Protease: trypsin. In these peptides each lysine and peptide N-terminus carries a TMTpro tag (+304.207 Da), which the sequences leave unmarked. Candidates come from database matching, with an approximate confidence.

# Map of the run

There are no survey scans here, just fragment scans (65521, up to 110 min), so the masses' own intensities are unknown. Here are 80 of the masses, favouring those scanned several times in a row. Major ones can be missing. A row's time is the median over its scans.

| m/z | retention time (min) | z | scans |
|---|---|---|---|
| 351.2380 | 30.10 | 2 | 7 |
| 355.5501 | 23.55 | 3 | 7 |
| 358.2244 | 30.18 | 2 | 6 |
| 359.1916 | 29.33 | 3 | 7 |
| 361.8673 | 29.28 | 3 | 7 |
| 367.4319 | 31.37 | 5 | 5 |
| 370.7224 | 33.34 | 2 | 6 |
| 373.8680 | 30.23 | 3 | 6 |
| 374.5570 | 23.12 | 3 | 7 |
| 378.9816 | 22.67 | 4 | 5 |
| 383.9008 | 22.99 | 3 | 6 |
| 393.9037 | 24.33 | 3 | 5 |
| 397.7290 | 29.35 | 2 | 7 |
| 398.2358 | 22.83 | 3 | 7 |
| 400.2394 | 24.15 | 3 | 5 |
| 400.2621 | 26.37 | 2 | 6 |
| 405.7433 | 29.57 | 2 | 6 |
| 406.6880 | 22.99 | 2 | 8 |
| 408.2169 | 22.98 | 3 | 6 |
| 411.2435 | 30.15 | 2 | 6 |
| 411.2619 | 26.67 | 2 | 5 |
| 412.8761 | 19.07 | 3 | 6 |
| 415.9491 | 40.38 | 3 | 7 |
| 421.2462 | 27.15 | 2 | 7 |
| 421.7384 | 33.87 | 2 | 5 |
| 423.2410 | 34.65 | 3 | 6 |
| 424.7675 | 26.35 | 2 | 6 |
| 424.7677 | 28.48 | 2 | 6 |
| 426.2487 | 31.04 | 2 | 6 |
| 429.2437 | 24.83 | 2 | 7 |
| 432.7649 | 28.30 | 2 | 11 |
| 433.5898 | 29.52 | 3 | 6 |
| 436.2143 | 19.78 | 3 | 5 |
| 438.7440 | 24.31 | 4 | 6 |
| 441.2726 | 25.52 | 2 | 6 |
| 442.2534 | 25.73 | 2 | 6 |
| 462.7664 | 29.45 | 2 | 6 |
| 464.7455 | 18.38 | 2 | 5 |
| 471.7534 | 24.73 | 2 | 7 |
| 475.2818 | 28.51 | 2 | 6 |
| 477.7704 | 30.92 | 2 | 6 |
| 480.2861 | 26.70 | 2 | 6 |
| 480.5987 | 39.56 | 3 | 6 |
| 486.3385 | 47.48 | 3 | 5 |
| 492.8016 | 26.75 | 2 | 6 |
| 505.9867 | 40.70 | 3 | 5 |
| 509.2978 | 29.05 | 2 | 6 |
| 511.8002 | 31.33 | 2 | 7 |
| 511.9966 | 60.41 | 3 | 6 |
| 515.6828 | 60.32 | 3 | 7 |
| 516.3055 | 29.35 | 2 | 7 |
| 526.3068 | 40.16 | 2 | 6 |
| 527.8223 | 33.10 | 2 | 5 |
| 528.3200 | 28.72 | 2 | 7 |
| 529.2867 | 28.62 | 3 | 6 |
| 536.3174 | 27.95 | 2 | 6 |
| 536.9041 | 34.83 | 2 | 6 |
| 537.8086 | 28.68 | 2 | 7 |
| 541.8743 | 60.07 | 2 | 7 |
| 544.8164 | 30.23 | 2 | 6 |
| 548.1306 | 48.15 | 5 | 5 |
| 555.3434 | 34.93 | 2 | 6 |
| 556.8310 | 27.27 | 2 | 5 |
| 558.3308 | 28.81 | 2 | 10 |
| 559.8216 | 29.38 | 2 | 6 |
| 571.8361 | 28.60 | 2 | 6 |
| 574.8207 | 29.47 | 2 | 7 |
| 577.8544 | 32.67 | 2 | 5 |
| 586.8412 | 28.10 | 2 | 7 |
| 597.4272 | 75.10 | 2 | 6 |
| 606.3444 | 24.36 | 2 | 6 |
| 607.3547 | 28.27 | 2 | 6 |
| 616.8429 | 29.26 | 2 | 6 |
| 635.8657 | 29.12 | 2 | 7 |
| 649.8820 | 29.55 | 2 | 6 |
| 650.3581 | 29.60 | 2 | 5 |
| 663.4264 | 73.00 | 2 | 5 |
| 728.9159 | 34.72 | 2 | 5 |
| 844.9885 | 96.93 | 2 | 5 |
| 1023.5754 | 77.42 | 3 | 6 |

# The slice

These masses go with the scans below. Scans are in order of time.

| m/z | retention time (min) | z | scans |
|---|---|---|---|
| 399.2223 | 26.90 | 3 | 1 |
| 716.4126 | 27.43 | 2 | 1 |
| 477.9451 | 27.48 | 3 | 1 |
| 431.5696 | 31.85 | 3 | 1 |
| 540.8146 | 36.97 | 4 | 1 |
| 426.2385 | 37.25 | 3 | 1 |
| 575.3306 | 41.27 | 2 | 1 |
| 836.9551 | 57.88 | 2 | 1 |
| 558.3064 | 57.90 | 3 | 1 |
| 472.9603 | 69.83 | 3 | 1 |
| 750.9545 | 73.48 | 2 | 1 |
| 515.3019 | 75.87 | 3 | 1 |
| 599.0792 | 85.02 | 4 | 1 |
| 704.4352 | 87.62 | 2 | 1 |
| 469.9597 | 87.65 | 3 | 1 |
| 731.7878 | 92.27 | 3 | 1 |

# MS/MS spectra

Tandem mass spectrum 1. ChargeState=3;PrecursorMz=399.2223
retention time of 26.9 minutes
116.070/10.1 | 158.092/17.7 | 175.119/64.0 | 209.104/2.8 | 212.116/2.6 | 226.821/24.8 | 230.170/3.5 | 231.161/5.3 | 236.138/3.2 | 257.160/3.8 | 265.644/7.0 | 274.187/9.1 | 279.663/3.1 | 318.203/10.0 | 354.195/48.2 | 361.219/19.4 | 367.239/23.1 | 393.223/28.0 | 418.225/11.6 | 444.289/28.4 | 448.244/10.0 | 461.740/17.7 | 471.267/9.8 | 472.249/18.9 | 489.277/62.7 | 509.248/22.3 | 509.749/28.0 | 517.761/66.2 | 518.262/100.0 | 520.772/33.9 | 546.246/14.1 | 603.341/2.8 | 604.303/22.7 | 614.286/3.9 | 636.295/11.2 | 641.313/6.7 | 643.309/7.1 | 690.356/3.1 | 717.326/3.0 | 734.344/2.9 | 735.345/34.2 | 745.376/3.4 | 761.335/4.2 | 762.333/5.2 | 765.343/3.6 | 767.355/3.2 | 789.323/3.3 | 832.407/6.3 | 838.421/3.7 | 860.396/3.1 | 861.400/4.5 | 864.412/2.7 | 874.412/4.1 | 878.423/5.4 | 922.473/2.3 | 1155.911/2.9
What it could be: {"RMDQSVR": "very strong"}
Peak annotations:
158.092,y1-17
175.119,y1
231.161,b1^2+
236.138,y4-18^2+
257.160,y2-17
274.187,y2
354.195,b3^2+
361.219,y3
418.225,b4^2+
461.740,b5^2+
471.267,y4-18
472.249,y4-17
489.277,y4
604.303,y5
690.356,b3-17
735.345,y6
922.473,b5

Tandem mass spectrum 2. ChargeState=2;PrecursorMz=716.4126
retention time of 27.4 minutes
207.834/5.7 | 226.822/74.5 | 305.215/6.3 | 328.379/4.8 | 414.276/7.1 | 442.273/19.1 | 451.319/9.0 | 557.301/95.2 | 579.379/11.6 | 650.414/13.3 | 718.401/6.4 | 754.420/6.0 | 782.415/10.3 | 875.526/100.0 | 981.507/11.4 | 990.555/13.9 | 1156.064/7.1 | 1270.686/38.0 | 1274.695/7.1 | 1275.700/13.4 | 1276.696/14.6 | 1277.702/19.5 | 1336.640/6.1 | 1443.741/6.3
What it could be: {"HDPQAQK": "very strong"}
Peak annotations:
305.215,cleaved tag
414.276,a1
442.273,b1
451.319,y1
557.301,b2
579.379,y2
650.414,y3
754.420,a4
782.415,b4
875.526,y5
981.507,b6
990.555,y6

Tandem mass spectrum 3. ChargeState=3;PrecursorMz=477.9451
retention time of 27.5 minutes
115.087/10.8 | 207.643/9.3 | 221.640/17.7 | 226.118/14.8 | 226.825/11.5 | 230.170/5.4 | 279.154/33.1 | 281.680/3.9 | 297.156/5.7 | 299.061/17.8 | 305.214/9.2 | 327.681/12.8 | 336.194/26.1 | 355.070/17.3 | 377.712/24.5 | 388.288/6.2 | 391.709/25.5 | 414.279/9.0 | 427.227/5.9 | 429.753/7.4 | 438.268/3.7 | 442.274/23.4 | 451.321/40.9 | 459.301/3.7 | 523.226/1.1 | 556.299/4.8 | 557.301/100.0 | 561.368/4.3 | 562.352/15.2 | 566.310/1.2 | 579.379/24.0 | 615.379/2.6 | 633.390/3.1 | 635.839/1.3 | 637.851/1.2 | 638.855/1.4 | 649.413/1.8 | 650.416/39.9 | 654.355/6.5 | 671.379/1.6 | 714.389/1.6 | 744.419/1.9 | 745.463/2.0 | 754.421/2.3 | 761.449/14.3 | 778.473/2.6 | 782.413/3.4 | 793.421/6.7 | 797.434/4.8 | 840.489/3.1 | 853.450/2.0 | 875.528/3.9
The same neutral mass as scan 2, at another charge and at about the same time. Recurring here: that scan's b1, b2, b4, y1, y2, y3 and y5.
What it could be: {"HDPQAQK": "very strong"}
Peak annotations:
221.640,b1^2+
226.118,internal PQ
279.154,b2^2+
281.680,y2-17^2+
297.156,internal PQA
305.214,cleaved tag
327.681,b3^2+
391.709,b4^2+
414.279,a1
427.227,b5^2+
429.753,y5-17^2+
438.268,y5^2+
442.274,b1
451.321,y1
557.301,b2
561.368,y2-18
562.352,y2-17
579.379,y2
633.390,y3-17
650.416,y3
654.355,b3
754.421,a4
761.449,y4-17
778.473,y4
782.413,b4
853.450,b5
875.528,y5

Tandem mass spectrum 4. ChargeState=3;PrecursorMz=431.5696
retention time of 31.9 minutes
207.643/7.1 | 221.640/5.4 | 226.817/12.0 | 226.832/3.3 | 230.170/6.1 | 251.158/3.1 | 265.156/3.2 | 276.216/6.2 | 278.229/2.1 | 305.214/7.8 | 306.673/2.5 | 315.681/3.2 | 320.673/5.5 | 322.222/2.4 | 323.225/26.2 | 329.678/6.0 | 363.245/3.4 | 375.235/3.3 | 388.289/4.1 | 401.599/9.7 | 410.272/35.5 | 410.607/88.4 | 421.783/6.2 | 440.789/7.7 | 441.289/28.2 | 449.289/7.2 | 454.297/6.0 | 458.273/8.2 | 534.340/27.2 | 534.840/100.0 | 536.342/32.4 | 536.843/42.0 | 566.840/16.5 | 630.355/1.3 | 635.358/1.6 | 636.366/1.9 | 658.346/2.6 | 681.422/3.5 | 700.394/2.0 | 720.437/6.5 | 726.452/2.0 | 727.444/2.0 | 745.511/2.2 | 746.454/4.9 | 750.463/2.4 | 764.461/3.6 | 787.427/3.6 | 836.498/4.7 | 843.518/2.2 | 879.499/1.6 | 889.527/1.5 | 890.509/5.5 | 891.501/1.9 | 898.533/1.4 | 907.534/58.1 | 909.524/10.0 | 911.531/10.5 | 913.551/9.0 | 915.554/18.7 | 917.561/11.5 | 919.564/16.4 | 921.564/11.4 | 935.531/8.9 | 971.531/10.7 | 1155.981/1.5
What it could be: {"HSEIM[+15.9949]VTR": "strong"}
Peak annotations:
221.640,b1^2+
265.156,b2^2+
305.214,cleaved tag
320.673,b3-18^2+
329.678,b3^2+
375.235,y3
458.273,y4-64
630.355,a3
635.358,y5
658.346,b3
700.394,y6-64
787.427,y7-64

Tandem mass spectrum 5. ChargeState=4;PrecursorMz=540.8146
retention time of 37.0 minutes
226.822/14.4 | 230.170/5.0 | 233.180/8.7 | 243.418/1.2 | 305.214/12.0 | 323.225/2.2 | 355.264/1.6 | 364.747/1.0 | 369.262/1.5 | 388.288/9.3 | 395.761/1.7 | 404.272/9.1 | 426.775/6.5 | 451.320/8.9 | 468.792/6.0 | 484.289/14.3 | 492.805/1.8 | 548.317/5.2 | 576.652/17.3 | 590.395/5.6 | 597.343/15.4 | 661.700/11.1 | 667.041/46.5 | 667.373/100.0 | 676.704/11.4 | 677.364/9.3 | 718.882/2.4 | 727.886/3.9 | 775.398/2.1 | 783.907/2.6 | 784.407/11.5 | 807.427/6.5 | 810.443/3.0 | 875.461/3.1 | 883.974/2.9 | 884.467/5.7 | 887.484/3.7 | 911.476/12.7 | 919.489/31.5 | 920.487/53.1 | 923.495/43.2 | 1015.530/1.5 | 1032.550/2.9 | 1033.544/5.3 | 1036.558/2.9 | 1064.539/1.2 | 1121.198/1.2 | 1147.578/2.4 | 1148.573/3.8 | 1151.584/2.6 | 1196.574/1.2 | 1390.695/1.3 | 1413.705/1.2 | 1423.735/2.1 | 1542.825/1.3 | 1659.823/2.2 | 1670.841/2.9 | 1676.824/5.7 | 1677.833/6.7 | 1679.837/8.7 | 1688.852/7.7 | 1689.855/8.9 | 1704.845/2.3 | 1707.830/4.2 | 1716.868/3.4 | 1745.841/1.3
What it could be: {"KDDQEETVRK": "very strong"}
Peak annotations:
305.214,cleaved tag
369.262,b1^2+
395.761,y4-17^2+
404.272,y4^2+
426.775,b2^2+
451.320,y1
468.792,y5^2+
484.289,b3^2+
548.317,b4^2+
590.395,y2-17
597.343,y7^2+
677.364,b6^2+
718.882,b7-18^2+
727.886,b7^2+
1423.735,y9

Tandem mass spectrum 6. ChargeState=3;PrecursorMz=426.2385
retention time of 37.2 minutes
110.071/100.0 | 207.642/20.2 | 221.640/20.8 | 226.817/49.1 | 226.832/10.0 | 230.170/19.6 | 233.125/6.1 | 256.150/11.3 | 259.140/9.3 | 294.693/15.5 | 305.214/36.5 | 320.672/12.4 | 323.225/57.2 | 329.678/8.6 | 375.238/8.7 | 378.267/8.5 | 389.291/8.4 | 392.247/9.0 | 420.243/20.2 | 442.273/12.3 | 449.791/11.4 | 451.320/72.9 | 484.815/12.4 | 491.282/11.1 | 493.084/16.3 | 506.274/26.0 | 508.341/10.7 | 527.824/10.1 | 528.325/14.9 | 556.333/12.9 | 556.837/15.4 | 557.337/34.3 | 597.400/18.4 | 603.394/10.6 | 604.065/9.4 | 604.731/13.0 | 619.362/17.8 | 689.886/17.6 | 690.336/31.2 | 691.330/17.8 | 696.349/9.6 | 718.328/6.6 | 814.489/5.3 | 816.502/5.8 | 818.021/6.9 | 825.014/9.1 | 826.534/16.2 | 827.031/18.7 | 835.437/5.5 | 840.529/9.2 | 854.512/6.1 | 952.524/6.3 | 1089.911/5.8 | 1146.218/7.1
Compared with scan 4, the neutral mass is about 15.99 Da lighter. The peaks in common include that scan's b1^2+, b3^2+ and y3. Moved by the same mass: that scan's y5 to 619.362.
What it could be: {"HSEIMVTR": "strong"}
Peak annotations:
110.071,Imm-H
221.640,b1^2+
256.150,b2-18^2+
259.140,y2-17
305.214,cleaved tag
320.672,b3-18^2+
329.678,b3^2+
375.238,y3
420.243,parent-18^3+
442.273,b1
506.274,y4
619.362,y5
835.437,y7

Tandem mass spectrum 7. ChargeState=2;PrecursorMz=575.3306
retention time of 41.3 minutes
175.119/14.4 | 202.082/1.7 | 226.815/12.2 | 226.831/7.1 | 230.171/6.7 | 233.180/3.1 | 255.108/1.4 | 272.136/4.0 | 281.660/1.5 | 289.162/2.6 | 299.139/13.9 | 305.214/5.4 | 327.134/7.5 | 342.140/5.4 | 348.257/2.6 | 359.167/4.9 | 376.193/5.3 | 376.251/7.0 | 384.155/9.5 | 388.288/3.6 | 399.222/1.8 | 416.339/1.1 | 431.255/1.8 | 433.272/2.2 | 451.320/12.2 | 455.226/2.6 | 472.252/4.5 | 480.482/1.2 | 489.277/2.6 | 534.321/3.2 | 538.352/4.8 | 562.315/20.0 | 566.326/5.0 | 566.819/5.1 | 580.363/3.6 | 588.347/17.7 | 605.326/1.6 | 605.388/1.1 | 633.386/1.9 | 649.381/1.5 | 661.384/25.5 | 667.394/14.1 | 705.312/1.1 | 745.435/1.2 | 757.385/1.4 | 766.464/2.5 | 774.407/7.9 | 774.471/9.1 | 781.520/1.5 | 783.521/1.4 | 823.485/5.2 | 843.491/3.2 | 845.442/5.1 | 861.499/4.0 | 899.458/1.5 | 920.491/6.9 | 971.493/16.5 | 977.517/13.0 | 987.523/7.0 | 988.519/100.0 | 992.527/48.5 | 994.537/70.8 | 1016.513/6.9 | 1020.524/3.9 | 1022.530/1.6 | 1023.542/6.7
What it could be: {"AGEVLSNR": "very strong"}
Peak annotations:
175.119,y1
272.136,y2-17
289.162,y2
305.214,cleaved tag
348.257,a1
359.167,y3-17
376.193,y3
376.251,b1
399.222,internal GEVL
433.272,b2
472.252,y4-17
489.277,y4
534.321,a3
562.315,b3
566.326,parent-18^2+
566.819,parent-17^2+
588.347,y5
633.386,a4
661.384,b4
757.385,y7-17
774.407,y7
774.471,b5
843.491,b6-18
861.499,b6

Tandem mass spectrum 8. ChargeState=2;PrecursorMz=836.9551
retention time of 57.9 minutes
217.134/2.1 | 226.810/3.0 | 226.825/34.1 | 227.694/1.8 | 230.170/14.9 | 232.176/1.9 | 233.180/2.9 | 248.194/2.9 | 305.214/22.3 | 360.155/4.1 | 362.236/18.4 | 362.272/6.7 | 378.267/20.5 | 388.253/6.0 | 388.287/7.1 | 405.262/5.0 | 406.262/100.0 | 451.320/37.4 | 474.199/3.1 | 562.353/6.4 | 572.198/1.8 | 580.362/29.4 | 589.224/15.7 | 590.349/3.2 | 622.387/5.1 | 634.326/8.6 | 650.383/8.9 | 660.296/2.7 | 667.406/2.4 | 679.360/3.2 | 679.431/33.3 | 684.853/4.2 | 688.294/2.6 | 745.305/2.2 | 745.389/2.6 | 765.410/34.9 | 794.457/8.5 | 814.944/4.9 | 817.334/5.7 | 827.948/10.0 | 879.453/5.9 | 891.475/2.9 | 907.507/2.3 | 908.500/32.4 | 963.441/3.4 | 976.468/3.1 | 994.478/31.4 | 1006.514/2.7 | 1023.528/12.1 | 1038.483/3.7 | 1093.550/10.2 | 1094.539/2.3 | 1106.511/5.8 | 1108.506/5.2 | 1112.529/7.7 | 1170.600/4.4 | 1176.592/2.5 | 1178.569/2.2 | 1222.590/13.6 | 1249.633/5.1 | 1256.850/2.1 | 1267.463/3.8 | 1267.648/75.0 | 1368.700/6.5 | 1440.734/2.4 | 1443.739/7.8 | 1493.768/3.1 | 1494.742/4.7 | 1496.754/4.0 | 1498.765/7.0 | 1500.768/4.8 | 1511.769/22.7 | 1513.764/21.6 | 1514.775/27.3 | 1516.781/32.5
What it could be: {"TPFDNDVEK": "very strong"}
Peak annotations:
305.214,cleaved tag
360.155,internal PFD
378.267,a1
406.262,b1
451.320,y1
474.199,internal PFDN
562.353,y2-18
580.362,y2
589.224,internal PFDND
622.387,a3
634.326,y8^2+
650.383,b3
679.431,y3
688.294,internal PFDNDV
765.410,b4
794.457,y4
827.948,parent-18^2+
879.453,b5
891.475,y5-17
908.500,y5
976.468,b6-18
994.478,b6
1023.528,y6
1093.550,b7
1170.600,y7
1222.590,b8
1249.633,y8-18
1267.648,y8

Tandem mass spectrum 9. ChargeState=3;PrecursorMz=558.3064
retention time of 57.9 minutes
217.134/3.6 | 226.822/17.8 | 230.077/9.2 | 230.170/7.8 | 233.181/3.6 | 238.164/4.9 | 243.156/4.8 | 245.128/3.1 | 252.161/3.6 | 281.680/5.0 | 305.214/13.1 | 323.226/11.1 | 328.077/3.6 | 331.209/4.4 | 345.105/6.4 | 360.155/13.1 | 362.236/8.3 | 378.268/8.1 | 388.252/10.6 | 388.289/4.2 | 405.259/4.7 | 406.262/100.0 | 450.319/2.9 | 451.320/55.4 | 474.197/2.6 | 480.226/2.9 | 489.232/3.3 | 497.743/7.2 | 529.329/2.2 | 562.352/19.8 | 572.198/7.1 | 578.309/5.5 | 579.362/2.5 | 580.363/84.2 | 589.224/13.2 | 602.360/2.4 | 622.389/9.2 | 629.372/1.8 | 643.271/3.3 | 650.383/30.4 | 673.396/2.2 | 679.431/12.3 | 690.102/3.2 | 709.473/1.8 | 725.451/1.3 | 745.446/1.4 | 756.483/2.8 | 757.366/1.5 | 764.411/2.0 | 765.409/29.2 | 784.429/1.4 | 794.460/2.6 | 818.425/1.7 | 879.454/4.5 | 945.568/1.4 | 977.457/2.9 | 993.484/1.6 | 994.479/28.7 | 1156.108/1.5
Same neutral mass as scan 8, in a different charge state and at about the same time. Shared peaks include scan 8's b3, b4, b5, b6, y1, y2, y3 and y4.
What it could be: {"TPFDNDVEK": "very strong"}
Peak annotations:
217.134,internal PF-28
230.077,internal DN
245.128,internal PF
281.680,y2-18^2+
305.214,cleaved tag
345.105,internal DND
360.155,internal PFD
378.268,a1
406.262,b1
451.320,y1
474.197,internal PFDN
562.352,y2-18
580.363,y2
589.224,internal PFDND
622.389,a3
650.383,b3
679.431,y3
765.409,b4
794.460,y4
879.454,b5
977.457,b6-17
994.479,b6

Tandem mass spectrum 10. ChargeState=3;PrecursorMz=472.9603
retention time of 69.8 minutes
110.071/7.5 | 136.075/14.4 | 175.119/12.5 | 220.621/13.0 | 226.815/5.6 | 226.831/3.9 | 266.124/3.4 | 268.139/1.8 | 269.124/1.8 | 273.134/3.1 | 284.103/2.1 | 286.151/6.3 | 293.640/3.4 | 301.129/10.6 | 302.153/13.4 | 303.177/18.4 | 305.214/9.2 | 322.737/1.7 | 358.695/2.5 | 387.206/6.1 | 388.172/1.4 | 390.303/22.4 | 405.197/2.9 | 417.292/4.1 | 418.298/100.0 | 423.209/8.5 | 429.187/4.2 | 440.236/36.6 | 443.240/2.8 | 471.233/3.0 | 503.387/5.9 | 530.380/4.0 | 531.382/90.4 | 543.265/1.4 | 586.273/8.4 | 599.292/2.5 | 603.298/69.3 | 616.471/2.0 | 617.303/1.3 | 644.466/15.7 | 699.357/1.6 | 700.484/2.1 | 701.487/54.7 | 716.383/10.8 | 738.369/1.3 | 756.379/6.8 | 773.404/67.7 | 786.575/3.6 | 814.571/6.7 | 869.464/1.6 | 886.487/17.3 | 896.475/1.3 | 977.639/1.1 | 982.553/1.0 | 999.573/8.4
What it could be: {"ILLGIYHQR": "very strong"}
Peak annotations:
110.071,Imm-H
136.075,Imm-Y
175.119,y1
220.621,y3^2+
266.124,internal HQ
273.134,internal YH-28
286.151,y2-17
293.640,y4-17^2+
301.129,internal YH
302.153,y4^2+
303.177,y2
305.214,cleaved tag
358.695,y5^2+
387.206,y6^2+
390.303,a1
418.298,b1
423.209,y3-17
429.187,internal YHQ
440.236,y3
471.233,internal GIYH
503.387,a2
531.382,b2
586.273,y4-17
603.298,y4
616.471,a3
644.466,b3
699.357,y5-17
701.487,b4
716.383,y5
756.379,y6-17
773.404,y6
786.575,a5
814.571,b5
869.464,y7-17
886.487,y7
977.639,b6
982.553,y8-17
999.573,y8

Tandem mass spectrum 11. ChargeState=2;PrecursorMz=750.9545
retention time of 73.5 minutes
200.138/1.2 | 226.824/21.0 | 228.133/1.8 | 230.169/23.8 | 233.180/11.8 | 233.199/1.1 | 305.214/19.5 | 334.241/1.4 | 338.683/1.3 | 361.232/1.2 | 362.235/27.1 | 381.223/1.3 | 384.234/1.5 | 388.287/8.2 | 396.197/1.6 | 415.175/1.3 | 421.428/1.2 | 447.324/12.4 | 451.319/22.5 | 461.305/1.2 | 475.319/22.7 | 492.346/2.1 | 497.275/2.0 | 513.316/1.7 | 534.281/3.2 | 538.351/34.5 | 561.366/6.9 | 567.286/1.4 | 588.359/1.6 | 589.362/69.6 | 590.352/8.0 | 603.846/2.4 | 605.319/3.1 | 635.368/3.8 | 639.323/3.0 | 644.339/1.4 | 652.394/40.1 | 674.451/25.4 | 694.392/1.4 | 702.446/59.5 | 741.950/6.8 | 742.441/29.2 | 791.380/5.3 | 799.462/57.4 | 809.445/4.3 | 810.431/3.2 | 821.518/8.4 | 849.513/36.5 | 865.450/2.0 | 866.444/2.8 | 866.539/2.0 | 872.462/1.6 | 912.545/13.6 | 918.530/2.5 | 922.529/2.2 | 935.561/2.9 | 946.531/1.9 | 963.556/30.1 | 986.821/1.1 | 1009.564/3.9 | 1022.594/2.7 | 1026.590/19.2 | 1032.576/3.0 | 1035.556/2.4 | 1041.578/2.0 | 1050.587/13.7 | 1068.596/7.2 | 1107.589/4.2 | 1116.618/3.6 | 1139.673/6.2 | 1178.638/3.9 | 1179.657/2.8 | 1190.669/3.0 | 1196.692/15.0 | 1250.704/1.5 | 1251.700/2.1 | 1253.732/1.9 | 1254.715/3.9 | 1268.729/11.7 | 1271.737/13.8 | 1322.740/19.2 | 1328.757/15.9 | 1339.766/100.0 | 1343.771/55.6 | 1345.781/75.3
What it could be: {"GLNIFNSK": "very strong"}
Peak annotations:
200.138,internal LN-28
228.133,internal LN
305.214,cleaved tag
334.241,a1
362.235,b1
447.324,a2
451.319,y1
475.319,b2
538.351,y2
561.366,a3
589.362,b3
635.368,y3-17
652.394,y3
674.451,a4
702.446,b4
741.950,parent-18^2+
742.441,parent-17^2+
799.462,y4
821.518,a5
849.513,b5
912.545,y5
935.561,a6
946.531,b6-17
963.556,b6
1009.564,y6-17
1022.594,a7
1026.590,y6
1032.576,b7-18
1050.587,b7
1139.673,y7

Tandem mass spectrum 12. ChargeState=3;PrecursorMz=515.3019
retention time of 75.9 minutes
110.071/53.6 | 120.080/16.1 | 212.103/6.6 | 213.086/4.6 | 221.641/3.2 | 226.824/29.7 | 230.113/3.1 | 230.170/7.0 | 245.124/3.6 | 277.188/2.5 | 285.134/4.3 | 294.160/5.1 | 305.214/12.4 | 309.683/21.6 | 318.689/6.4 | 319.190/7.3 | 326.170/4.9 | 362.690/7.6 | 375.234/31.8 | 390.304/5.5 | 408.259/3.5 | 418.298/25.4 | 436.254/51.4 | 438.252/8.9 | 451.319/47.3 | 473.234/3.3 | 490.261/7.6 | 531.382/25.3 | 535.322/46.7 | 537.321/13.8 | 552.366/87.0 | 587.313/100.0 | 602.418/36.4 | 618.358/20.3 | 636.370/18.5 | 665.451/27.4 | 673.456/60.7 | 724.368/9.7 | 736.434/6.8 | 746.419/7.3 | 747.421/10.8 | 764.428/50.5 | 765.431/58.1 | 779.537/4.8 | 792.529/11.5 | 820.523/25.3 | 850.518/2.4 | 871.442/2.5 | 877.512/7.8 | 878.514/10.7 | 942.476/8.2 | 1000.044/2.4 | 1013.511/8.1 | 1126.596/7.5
What it could be: {"ILAAFHPDLSR": "very strong"}
Peak annotations:
110.071,Imm-H
120.080,Imm-F
213.086,internal PD
245.124,y2-17
285.134,internal FH
294.160,y5^2+
305.214,cleaved tag
326.170,internal PDL
362.690,y6^2+
375.234,y3
390.304,a1
418.298,b1
473.234,y4-17
490.261,y4
531.382,b2
587.313,y5
602.418,b3
673.456,b4
724.368,y6
792.529,a5
820.523,b5
871.442,y7
942.476,y8
1013.511,y9
1126.596,y10
Likely co-fragmented peptide: MVTQILTK/3 at m/z 514.66, with y1 451.319, b2 535.322, y2 552.366, b3 636.370, y3 665.451, b4 764.428, b5 877.512

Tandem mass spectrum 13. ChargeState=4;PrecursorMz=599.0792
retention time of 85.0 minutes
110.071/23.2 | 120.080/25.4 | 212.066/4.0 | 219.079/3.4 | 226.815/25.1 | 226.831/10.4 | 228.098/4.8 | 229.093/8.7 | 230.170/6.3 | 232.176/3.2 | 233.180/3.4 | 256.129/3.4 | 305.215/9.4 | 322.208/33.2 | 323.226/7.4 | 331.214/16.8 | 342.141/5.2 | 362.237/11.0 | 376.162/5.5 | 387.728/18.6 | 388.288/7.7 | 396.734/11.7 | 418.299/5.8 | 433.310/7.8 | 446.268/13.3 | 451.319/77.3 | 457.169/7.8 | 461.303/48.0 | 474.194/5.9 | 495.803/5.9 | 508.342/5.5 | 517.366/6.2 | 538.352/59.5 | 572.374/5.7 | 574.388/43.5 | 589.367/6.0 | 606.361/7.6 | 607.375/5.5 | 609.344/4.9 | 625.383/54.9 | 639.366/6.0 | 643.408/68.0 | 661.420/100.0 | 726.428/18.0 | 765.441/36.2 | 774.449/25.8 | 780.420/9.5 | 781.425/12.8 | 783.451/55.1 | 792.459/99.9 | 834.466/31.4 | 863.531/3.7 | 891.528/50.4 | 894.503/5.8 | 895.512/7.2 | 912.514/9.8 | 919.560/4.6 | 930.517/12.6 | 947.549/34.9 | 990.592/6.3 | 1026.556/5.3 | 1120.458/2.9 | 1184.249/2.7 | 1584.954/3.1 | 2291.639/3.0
What it could be: {"GVISMVVSSANNFGTSSK": "very strong"}
Peak annotations:
120.080,Imm-F
219.079,internal SM
229.093,internal NN
305.215,cleaved tag
362.237,b1
376.162,internal NNF
433.310,a2
451.319,y1
461.303,b2
538.352,y2
574.388,b3
607.375,y3-18
625.383,y3
643.408,b4-18
661.420,b4
726.428,y4
765.441,y5-18
774.449,b5-18
783.451,y5
792.459,b5
863.531,a6
891.528,b6
912.514,y6-18
930.517,y6
990.592,b7
1026.556,y7-18

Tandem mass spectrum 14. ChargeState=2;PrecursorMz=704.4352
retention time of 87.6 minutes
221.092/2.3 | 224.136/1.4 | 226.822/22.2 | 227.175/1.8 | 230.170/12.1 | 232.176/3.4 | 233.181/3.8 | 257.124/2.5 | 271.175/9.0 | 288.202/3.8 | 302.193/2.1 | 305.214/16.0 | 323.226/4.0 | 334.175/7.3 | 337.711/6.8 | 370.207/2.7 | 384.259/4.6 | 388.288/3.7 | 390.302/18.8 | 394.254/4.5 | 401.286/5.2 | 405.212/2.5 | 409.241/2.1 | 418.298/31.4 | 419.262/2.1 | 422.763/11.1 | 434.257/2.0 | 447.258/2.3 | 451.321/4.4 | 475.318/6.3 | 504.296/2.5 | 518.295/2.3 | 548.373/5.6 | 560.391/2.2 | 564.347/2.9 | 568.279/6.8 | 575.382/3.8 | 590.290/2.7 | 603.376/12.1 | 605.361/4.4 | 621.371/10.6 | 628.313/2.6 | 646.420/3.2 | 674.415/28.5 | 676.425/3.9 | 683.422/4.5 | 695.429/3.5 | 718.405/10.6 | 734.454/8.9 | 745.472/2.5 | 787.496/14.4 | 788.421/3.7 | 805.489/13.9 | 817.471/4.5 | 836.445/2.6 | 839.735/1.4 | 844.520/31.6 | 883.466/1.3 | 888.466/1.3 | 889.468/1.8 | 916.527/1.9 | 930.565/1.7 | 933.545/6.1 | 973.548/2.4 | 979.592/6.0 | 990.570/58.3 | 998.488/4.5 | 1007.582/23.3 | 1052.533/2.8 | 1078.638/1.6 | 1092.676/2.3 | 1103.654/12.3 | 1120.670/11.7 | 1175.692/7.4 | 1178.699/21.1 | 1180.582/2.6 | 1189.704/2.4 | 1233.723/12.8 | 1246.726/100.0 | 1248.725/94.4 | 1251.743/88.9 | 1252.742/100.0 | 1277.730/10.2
What it could be: {"IGQAIGYLLR": "very strong"}
Peak annotations:
257.124,internal GQA
271.175,y2-17
288.202,y2
305.214,cleaved tag
334.175,internal IGY
370.207,internal GQAI
384.259,y3-17
390.302,a1
401.286,y3
405.212,internal AIGY
418.298,b1
447.258,internal IGYL
475.318,b2
564.347,y4
575.382,a3
603.376,b3
621.371,y5
646.420,a4
674.415,b4
695.429,parent-18^2+
734.454,y6
787.496,b5
805.489,y7
844.520,b6
916.527,y8-17
933.545,y8
973.548,y9-17
979.592,a7
990.570,y9
1007.582,b7
1092.676,a8
1120.670,b8
Likely co-fragmented peptide: EGLNVLQYFISTHGAR/3 at m/z 703.72, with y6 628.313, b4 718.405, b5 817.471, y8 888.466

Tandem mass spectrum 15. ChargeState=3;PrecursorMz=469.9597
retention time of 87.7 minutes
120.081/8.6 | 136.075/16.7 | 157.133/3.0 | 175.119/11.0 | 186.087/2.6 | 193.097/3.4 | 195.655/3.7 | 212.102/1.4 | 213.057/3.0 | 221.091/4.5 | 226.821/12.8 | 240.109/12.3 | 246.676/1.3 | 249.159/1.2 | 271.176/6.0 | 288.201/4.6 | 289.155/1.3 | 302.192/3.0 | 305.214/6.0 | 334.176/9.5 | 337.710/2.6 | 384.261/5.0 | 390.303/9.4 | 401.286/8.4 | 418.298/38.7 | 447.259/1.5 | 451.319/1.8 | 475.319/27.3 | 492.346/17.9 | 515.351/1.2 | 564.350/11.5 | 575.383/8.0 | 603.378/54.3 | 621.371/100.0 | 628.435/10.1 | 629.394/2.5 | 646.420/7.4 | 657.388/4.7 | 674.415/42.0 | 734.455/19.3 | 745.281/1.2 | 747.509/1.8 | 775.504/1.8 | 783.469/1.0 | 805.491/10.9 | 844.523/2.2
The same neutral mass as scan 14, in a different charge state and at about the same time. Recurring here: that scan's b4, b6, y2, y3, y4, y5, y6 and y7.
What it could be: {"IGQAIGYLLR": "very strong"}
Peak annotations:
136.075,Imm-Y
175.119,y1
186.087,internal GQ
193.097,internal GY-28
221.091,internal GY
271.176,y2-17
288.201,y2
305.214,cleaved tag
334.176,internal IGY
384.261,y3-17
390.303,a1
401.286,y3
418.298,b1
447.259,internal IGYL
475.319,b2
564.350,y4
575.383,a3
603.378,b3
621.371,y5
646.420,a4
657.388,b4-17
674.415,b4
734.455,y6
805.491,y7
844.523,b6

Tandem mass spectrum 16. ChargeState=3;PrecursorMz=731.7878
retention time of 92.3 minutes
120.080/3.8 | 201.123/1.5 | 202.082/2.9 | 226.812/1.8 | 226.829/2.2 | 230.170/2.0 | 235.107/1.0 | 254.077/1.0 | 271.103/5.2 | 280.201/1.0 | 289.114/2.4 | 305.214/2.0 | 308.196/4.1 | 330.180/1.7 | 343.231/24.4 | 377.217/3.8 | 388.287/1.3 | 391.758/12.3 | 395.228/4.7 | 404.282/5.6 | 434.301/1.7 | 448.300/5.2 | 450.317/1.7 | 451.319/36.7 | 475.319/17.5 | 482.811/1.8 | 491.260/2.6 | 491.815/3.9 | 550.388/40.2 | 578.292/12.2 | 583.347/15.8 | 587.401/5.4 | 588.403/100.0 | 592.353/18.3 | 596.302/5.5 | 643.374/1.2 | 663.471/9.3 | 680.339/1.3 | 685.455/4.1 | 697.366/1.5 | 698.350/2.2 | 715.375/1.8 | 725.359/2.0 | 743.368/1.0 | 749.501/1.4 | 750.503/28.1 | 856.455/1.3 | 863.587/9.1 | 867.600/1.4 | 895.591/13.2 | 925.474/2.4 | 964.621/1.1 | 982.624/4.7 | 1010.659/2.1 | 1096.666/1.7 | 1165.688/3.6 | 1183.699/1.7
What it could be: {"VALPPLSNSFISLVK": "very strong"}
Peak annotations:
120.080,Imm-F
201.123,internal LS
202.082,internal SN
235.107,internal SF
271.103,internal SNS-18
289.114,internal SNS
305.214,cleaved tag
308.196,internal LPP
395.228,internal PPLS
404.282,b1
451.319,y1
475.319,b2
550.388,y2
588.403,b3
596.302,internal PPLSNS
663.471,y3
685.455,b4
750.503,y4
863.587,y5
867.600,a6
895.591,b6
964.621,b7-18
982.624,b7
1010.659,y6
1096.666,b8
1165.688,b9-18
1183.699,b9

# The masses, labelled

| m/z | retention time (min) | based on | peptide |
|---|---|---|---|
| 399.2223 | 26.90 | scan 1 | RMDQSVR |
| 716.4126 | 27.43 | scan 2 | HDPQAQK |
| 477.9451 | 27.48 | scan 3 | HDPQAQK |
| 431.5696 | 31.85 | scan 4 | HSEIM[+15.9949]VTR |
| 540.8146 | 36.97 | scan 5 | KDDQEETVRK |
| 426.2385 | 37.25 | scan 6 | HSEIMVTR |
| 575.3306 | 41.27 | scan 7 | AGEVLSNR |
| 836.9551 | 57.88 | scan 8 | TPFDNDVEK |
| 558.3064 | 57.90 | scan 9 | TPFDNDVEK |
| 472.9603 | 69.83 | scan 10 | ILLGIYHQR |
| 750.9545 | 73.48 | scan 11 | GLNIFNSK |
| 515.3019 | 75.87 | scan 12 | ILAAFHPDLSR |
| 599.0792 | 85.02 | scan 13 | GVISMVVSSANNFGTSSK |
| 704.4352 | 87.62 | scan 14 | IGQAIGYLLR |
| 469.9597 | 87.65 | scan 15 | IGQAIGYLLR |
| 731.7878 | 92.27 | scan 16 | VALPPLSNSFISLVK |